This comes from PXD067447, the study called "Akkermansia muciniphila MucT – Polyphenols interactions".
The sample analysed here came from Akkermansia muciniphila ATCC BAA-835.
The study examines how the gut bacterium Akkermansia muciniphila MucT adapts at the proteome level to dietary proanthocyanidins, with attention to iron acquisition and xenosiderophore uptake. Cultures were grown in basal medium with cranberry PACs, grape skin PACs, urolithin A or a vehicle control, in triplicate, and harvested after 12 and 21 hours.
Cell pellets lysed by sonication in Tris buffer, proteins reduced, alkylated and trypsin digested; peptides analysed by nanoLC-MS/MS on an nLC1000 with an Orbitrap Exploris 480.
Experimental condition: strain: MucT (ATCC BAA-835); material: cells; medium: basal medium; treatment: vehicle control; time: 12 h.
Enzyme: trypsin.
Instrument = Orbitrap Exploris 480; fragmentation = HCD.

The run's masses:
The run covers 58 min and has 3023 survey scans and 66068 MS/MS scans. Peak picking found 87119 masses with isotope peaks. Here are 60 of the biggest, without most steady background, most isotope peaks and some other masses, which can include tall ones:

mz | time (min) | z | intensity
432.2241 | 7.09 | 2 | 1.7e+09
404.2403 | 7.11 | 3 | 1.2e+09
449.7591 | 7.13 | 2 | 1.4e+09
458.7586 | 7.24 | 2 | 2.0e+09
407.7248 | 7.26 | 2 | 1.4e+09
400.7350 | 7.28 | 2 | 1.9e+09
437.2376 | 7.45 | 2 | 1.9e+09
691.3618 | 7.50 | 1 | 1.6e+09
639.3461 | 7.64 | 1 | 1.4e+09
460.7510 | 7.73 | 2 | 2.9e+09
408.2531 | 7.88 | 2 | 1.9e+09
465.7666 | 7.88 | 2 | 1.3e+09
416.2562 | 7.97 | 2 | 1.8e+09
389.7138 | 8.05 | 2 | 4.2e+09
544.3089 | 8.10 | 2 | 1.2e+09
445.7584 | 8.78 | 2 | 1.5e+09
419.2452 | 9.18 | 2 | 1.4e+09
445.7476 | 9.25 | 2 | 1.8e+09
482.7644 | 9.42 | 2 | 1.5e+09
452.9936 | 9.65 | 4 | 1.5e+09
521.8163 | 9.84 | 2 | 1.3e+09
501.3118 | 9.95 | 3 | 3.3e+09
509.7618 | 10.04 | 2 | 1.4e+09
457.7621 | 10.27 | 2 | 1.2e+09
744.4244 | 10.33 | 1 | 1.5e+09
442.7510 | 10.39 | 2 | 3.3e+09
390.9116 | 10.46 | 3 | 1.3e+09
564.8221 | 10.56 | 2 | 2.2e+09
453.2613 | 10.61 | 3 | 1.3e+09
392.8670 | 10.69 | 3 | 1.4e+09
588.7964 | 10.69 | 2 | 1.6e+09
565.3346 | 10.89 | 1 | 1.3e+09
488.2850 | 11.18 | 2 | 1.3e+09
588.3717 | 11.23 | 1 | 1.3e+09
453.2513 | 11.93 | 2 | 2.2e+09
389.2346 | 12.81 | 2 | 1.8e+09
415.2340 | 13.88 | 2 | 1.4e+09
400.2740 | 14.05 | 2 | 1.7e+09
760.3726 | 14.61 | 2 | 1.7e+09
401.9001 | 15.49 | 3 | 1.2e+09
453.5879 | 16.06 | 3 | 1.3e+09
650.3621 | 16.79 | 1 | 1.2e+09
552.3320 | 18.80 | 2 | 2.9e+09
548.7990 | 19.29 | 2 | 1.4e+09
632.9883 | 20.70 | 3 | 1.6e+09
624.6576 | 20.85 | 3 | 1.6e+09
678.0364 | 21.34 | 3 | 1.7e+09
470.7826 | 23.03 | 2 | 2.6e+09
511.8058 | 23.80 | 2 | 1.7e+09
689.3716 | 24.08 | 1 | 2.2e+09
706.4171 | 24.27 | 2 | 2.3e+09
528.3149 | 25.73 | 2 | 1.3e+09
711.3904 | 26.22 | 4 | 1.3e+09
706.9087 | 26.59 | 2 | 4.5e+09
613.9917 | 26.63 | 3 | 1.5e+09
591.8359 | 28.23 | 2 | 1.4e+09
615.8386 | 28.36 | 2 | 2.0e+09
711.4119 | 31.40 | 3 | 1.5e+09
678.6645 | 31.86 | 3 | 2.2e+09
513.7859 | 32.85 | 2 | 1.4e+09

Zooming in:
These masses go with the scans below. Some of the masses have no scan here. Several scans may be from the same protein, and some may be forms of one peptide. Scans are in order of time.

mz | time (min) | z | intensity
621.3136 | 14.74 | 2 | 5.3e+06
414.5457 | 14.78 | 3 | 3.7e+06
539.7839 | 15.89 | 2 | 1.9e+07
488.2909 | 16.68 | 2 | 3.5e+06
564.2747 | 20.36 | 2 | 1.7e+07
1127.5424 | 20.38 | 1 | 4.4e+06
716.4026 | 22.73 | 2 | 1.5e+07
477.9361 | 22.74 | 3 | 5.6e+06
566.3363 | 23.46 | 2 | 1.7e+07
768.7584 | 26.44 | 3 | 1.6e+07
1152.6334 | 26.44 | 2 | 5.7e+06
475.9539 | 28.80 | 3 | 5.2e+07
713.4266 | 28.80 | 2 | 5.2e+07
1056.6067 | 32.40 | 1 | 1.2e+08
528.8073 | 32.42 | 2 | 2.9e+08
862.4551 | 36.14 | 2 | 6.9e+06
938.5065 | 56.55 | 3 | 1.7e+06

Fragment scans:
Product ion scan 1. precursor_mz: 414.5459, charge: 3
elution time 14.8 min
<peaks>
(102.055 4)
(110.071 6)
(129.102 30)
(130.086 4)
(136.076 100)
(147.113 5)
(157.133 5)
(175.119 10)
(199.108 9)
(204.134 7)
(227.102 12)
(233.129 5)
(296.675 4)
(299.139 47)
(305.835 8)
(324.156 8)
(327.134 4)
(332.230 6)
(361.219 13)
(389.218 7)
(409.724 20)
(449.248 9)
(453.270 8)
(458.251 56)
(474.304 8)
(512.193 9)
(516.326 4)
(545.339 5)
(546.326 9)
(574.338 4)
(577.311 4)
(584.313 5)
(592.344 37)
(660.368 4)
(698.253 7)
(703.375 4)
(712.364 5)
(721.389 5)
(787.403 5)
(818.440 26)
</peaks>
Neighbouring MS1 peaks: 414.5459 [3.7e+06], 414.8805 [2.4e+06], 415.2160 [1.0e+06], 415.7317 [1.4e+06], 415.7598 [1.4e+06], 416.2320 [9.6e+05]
Peak labels:
imm(E): 102.055
y1-H2O: 129.102
y1-NH3: 130.086
imm(Y): 136.076
y1: 147.113
internal PE-CO: 199.108
y2: 204.134
internal PE: 227.102
y5^2: 296.675
a2: 299.139
y8^3: 305.835
internal PPE: 324.156
b2: 327.134
y3: 332.230
internal PYK: 389.218
y7^2: 409.724
y8-H2O^2: 449.248
y8^2: 458.251
y5: 592.344
y6-H2O: 703.375
internal PPEPYK: 712.364
y6: 721.389
y7: 818.440
Sequence: YYPPEPYKGK
Match confidence: near certain
Source protein: Large ribosomal subunit protein uL6 (rplF, B2UQM5)

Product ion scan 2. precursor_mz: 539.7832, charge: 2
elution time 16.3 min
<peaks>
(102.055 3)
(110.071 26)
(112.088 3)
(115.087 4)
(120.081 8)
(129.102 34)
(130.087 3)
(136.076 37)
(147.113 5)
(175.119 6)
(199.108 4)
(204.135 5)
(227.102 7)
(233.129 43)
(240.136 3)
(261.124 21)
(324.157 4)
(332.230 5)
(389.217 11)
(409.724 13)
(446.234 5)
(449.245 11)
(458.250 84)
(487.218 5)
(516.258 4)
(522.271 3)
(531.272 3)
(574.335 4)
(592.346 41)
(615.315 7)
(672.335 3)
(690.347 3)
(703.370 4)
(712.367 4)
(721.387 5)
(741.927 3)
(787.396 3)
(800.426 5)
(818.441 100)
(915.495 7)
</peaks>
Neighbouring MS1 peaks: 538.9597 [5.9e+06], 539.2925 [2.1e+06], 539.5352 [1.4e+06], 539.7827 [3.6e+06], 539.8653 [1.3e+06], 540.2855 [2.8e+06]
Compared with scan 1, this peptide measures about 163.06 Da lighter. Shared peaks include that scan's y1, y2, y3, y5, y6, y7, y7^2 and y8^2.
Peak labels:
imm(E): 102.055
y1-H2O: 129.102
y1-NH3: 130.087
imm(Y): 136.076
y1: 147.113
internal PE-CO: 199.108
y2: 204.135
internal PE: 227.102
a2: 233.129
b2: 261.124
internal PPE: 324.157
y3: 332.230
internal PYK: 389.217
y7^2: 409.724
y8-H2O^2: 449.245
y8^2: 458.250
b4: 487.218
precursor-NH3^2: 531.272
y5: 592.346
internal PEPYK: 615.315
internal PEPYKG: 672.335
internal PPEPYK: 712.367
y6: 721.387
y7-H2O: 800.426
y7: 818.441
y8: 915.495
Sequence: YPPEPYKGK
Match confidence: near certain
Source protein: Large ribosomal subunit protein uL6 (rplF, B2UQM5)

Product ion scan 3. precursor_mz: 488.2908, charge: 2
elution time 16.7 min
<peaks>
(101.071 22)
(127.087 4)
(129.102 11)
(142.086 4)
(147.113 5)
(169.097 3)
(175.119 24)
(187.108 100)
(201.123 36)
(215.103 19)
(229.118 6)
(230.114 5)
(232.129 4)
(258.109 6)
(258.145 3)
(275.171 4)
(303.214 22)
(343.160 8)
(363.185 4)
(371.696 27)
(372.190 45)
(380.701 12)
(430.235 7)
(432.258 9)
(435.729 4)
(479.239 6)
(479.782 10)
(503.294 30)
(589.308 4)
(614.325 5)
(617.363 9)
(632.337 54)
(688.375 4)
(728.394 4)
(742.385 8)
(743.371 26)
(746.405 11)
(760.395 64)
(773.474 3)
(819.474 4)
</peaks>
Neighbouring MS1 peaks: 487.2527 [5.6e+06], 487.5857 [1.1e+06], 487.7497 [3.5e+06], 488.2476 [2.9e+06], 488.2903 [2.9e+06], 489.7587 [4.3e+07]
Peak labels:
y1: 175.119
precursor-NH3^2: 479.782
b5: 589.308
b6: 688.375
y7: 819.474
Sequence: RFVGEVIR
Match confidence: likely
Source protein: Large ribosomal subunit protein uL6 (rplF, B2UQM5), if the peptide is right

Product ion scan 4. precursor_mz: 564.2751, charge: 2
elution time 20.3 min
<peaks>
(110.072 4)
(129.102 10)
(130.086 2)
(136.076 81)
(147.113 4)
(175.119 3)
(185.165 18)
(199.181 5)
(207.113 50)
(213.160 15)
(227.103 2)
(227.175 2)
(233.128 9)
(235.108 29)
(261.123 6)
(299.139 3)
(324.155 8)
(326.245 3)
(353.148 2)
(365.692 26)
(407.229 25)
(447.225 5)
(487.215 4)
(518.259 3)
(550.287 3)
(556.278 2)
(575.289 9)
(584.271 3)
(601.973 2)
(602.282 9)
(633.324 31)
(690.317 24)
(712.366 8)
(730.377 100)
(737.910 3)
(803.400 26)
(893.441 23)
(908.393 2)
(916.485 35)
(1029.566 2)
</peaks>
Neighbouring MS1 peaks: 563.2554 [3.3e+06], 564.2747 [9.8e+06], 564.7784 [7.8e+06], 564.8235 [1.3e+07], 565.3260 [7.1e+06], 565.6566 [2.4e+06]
Peak labels:
y1-H2O: 129.102
y1-NH3: 130.086
imm(Y): 136.076
y1: 147.113
a2: 207.113
internal PE: 227.103
internal YP-CO: 233.128
b2: 235.108
internal YP: 261.123
internal PPE: 324.155
y6^2: 365.692
y3: 407.229
y7^2: 447.225
y4-H2O: 518.259
internal PPEPY: 584.271
y5: 633.324
y6-H2O: 712.366
y6: 730.377
y7: 893.441
Sequence: AYYPPEPYK
Match confidence: near certain
Source protein: Large ribosomal subunit protein uL6 (rplF, B2UQM5)

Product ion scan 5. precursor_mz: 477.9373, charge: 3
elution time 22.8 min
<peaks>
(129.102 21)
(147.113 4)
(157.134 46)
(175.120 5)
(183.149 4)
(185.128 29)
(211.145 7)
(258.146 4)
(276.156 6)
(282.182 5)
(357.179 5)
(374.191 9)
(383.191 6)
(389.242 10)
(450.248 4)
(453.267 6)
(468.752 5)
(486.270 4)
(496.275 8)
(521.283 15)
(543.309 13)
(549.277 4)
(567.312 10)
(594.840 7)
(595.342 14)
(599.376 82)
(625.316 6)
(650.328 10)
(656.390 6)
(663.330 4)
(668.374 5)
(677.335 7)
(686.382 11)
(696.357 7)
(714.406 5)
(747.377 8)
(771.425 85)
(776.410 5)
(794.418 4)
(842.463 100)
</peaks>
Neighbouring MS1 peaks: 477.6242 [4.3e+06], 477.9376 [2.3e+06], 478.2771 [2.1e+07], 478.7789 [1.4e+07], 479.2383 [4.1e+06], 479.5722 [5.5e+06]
Peak labels:
y1-H2O: 129.102
y1: 147.113
y5: 543.309
b5: 549.277
y11-H2O^2: 595.342
y6: 656.390
b6: 677.335
b7: 776.410
Sequence: SHPINQVIPEGLK
Match confidence: very likely
Source protein: Large ribosomal subunit protein uL6 (rplF, B2UQM5)
Looks chimeric with: SIREISPEAFQR (3+, m/z 478.26): y1 175.120, y3 450.248, b4 486.270, y4 521.283, y5 650.328, b6 686.382, y6 747.377

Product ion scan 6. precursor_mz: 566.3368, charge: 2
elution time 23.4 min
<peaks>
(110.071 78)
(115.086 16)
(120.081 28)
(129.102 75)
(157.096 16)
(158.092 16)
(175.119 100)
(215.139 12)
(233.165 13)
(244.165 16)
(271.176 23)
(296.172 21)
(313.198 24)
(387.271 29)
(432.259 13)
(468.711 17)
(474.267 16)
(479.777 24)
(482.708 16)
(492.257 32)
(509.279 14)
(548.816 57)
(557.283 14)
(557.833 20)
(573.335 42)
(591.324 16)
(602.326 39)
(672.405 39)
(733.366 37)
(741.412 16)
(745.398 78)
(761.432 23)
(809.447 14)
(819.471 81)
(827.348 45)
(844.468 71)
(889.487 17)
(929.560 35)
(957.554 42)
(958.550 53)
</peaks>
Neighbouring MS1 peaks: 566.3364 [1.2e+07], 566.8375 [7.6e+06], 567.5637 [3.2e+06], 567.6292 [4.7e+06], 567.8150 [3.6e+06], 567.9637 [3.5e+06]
Peak labels:
imm(F): 120.081
a2: 129.102
b2: 157.096
y1-NH3: 158.092
y1: 175.119
y2-NH3: 271.176
b3-NH3: 296.172
b3: 313.198
y3: 387.271
y8-NH3^2: 479.777
y5: 573.335
y6: 672.405
b7: 745.398
y7: 819.471
b8: 844.468
a9: 929.560
b9: 957.554
y8-NH3: 958.550
Sequence: GVRFVGEVIR
Match confidence: near certain
Source protein: Large ribosomal subunit protein uL6 (rplF, B2UQM5)
Looks chimeric with: YRMDFNHMQEAVR (3+, m/z 566.26): y4 474.267, y5 602.326, y6 733.366, b6 827.348

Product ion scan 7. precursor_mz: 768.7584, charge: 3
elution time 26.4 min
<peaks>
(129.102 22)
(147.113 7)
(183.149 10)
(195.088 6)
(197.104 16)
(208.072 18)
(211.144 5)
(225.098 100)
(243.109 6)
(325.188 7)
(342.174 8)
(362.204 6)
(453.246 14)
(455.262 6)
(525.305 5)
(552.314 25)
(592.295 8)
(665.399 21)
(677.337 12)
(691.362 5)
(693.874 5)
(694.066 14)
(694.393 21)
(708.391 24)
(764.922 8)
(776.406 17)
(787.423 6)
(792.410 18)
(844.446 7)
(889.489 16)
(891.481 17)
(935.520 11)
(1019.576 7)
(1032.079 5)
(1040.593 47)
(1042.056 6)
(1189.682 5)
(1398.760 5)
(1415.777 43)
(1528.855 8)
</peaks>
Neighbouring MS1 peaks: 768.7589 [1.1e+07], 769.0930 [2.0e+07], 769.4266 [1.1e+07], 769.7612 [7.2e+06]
Relative to scan 5, the neutral mass is about 872.46 Da heavier. Recurring here: scan 5's b6, b7 and y1. Moved by the same mass: scan 5's y5 to 1415.777 (y13 here), y6 to 1528.855 (y14 here).
Peak labels:
y1-H2O: 129.102
y1: 147.113
internal PI-CO: 183.149
a2: 197.104
internal PI: 211.144
b2: 225.098
internal NQ: 243.109
internal PIN: 325.188
y3: 362.204
internal PINQ: 453.246
internal INQV: 455.262
internal PEGLK: 525.305
internal PINQV: 552.314
y5: 592.295
internal PINQVI: 665.399
b6: 677.337
y6: 691.362
y13^2: 708.391
b7: 776.406
y7: 792.410
b8: 889.489
y8: 891.481
y17^2: 935.520
y9: 1019.576
y19-NH3^2: 1032.079
y19^2: 1040.593
y11: 1189.682
y13-NH3: 1398.760
y13: 1415.777
y14: 1528.855
Sequence: SHPINQVIPEGLKVTVTENTK
Match confidence: near certain
Source protein: Large ribosomal subunit protein uL6 (rplF, B2UQM5)

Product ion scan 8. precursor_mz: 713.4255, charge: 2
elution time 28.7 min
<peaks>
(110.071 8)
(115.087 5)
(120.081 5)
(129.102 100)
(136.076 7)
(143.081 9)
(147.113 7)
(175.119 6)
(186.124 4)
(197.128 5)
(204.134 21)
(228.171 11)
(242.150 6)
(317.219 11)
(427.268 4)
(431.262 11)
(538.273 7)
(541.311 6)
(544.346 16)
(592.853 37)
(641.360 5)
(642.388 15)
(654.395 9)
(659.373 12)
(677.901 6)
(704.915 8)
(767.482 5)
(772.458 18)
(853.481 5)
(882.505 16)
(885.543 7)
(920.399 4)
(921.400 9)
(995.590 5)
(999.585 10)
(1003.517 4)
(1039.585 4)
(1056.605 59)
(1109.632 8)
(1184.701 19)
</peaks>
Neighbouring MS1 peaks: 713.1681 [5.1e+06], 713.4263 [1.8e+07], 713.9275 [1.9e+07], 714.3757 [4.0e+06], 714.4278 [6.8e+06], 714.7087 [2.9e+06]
Peak labels:
a2: 115.087
y1-H2O: 129.102
b2: 143.081
y1: 147.113
y2-H2O: 186.124
y2: 204.134
internal VK: 228.171
b3: 242.150
y3: 317.219
b5: 427.268
y4: 431.262
b6: 541.311
y5: 544.346
y11^2: 592.853
y6-H2O: 641.360
y12^2: 642.388
b7: 654.395
y6: 659.373
y13^2: 677.901
precursor-NH3^2: 704.915
b8: 767.482
y7: 772.458
b9: 882.505
y8: 885.543
b10: 995.590
y9: 999.585
y10-NH3: 1039.585
y10: 1056.605
b11: 1109.632
y11: 1184.701
Sequence: AAVKGNILDLNLGK
Match confidence: near certain
Source protein: Large ribosomal subunit protein uL6 (rplF, B2UQM5)

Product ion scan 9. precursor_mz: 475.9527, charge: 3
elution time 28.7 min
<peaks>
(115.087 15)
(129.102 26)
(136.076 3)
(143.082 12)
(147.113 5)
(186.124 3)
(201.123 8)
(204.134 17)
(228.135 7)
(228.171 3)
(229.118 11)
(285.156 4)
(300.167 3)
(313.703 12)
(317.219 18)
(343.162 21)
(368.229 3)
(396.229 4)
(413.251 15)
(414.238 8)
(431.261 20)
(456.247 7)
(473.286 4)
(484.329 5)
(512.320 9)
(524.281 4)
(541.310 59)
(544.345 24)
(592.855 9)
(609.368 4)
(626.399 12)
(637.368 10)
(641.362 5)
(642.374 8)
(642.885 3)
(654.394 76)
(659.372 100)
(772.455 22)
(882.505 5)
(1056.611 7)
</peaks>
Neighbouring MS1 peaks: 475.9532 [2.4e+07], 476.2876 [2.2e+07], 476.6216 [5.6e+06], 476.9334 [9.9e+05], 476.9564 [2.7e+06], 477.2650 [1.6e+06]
The same neutral mass as scan 8, at another charge and at about the same time. Recurring here: that scan's y2, y3, y4, y5, y6, y7, y10 and y11^2.
Peak labels:
a2: 115.087
y1-H2O: 129.102
b2: 143.082
y1: 147.113
y2-H2O: 186.124
internal LD-CO: 201.123
y2: 204.134
internal NI: 228.135
internal VK: 228.171
internal LD: 229.118
internal GNI: 285.156
internal KGN: 300.167
y3: 317.219
internal DLN: 343.162
y4-H2O: 413.251
y4-NH3: 414.238
y4: 431.261
internal NILD: 456.247
b6-NH3: 524.281
b6: 541.310
y5: 544.345
y11^2: 592.855
a7: 626.399
b7-NH3: 637.368
y6-H2O: 641.362
b7: 654.394
y6: 659.372
y7: 772.455
b9: 882.505
y10: 1056.611
Sequence: AAVKGNILDLNLGK
Match confidence: near certain
Source protein: Large ribosomal subunit protein uL6 (rplF, B2UQM5)

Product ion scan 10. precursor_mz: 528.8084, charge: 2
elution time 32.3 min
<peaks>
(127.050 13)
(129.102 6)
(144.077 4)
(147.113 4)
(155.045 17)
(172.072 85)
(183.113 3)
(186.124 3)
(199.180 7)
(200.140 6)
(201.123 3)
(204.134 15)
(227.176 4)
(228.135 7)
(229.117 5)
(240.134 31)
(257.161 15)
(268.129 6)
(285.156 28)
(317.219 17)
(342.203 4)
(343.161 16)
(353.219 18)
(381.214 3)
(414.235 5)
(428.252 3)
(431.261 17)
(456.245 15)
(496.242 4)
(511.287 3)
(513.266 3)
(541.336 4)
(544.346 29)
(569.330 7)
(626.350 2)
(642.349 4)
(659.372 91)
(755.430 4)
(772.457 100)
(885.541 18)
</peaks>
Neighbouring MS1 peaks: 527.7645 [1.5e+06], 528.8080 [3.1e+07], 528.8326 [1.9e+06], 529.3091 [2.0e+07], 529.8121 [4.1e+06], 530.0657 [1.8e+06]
Compared with scan 9, this peptide measures about 369.23 Da lighter. Recurring here: scan 9's y1, y2, y3, y4, y5, y6 and y7. Shifted by that mass: that scan's b6 to 172.072 (b2 here), b7 to 285.156 (b3 here), b9 to 513.266 (b5 here).
Peak labels:
y1-H2O: 129.102
a2: 144.077
y1: 147.113
b2-NH3: 155.045
b2: 172.072
y2-H2O: 186.124
internal IL-CO: 199.180
internal NI-CO: 200.140
internal LD-CO: 201.123
y2: 204.134
internal IL: 227.176
internal NI: 228.135
internal LD: 229.117
a3: 257.161
b3-NH3: 268.129
b3: 285.156
y3: 317.219
internal ILD: 342.203
internal DLN: 343.161
b4-NH3: 381.214
y4-NH3: 414.235
y4: 431.261
internal NILD: 456.245
b5-NH3: 496.242
b5: 513.266
y5: 544.346
b6: 626.350
y6-NH3: 642.349
y6: 659.372
y7-NH3: 755.430
y7: 772.457
y8: 885.541
Sequence: GNILDLNLGK
Match confidence: near certain
Source protein: Large ribosomal subunit protein uL6 (rplF, B2UQM5)

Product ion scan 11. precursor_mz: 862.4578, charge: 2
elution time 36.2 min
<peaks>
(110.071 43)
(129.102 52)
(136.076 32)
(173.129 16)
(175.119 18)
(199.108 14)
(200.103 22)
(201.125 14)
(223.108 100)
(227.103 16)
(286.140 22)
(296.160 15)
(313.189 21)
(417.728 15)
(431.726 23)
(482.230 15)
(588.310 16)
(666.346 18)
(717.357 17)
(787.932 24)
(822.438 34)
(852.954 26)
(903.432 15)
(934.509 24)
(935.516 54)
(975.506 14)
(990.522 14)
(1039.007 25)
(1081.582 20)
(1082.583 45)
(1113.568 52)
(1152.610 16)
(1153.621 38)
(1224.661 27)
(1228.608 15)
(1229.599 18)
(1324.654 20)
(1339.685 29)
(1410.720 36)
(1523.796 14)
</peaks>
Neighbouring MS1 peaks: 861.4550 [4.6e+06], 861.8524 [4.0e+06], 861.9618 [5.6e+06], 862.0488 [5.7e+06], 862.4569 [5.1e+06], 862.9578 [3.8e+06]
Peak labels:
y1-H2O: 129.102
a2: 173.129
b2: 201.125
y6: 666.346
y8: 822.438
y9: 935.516
y13: 1410.720
y14: 1523.796
Sequence: SLLN(+0.98)NM(+15.99)VIGVSEGFVK
Match confidence: long shot
Other candidates: SLLNN(+0.98)M(+15.99)VIGVSEGFVK (long shot)
Source protein: Large ribosomal subunit protein uL6 (rplF, B2UQM5), if the peptide is right

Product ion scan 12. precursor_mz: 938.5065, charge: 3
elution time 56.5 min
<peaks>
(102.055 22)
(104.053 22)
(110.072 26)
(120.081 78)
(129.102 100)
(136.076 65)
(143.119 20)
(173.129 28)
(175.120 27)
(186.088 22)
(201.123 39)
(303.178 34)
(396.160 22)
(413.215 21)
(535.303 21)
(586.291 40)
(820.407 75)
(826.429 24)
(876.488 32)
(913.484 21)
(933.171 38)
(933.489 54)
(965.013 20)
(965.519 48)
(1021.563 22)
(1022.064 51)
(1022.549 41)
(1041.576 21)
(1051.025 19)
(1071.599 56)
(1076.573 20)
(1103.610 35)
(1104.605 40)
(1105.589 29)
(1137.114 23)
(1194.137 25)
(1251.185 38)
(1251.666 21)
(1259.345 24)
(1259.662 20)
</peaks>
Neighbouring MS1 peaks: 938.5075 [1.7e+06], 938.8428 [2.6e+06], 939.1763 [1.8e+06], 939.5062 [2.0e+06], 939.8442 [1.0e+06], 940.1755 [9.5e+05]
Peak labels:
imm(E): 102.055
imm(M): 104.053
imm(F): 120.081
a2: 173.129
y1: 175.120
b2: 201.123
y5: 535.303
y8: 876.488
y18^2: 965.013
y19^2: 1021.563
y19^2 13C: 1022.064
b10: 1041.576
y10: 1103.610
y10 13C: 1104.605
Sequence: SLLNNMVIGVSEGFVKNLEIVGVGFR and a sodium ion in place of a proton (+21.982 Da), position not fixed by the fragments
Match confidence: toss-up
Source protein: Large ribosomal subunit protein uL6 (rplF, B2UQM5), if the peptide is right

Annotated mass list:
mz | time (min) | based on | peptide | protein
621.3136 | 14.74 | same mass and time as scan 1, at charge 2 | YYPPEPYKGK | rplF
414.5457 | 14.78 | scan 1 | YYPPEPYKGK | rplF
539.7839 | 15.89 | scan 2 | YPPEPYKGK | rplF
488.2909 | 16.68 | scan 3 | RFVGEVIR (uncertain) | rplF, if the peptide is right
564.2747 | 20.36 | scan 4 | AYYPPEPYK | rplF
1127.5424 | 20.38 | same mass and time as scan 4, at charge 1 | AYYPPEPYK | rplF
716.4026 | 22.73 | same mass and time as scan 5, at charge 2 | SHPINQVIPEGLK | rplF
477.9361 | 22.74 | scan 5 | SHPINQVIPEGLK | rplF
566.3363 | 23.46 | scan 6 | GVRFVGEVIR | rplF
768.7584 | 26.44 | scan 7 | SHPINQVIPEGLKVTVTENTK | rplF
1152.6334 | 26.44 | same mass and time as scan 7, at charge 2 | SHPINQVIPEGLKVTVTENTK | rplF
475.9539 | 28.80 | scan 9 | AAVKGNILDLNLGK | rplF
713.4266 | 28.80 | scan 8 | AAVKGNILDLNLGK | rplF
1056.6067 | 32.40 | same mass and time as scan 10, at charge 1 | GNILDLNLGK | rplF
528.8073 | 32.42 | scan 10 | GNILDLNLGK | rplF
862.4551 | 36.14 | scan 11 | SLLN(+0.98)NM(+15.99)VIGVSEGFVK (only a guess) | rplF, if the peptide is right
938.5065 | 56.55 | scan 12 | SLLNNMVIGVSEGFVKNLEIVGVGFR and a sodium ion in place of a proton (+21.982 Da), position not fixed by the fragments (only a guess) | rplF, if the peptide is right

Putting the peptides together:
- Scans 1, 2, 4, 5, 6, 7, 8, 9 and 10: 8 peptides of Large ribosomal subunit protein uL6 (rplF, B2UQM5). These scans cover residues 96-130 and 150-170 of its 179 residues. Scans 3, 11 and 12 may belong here too.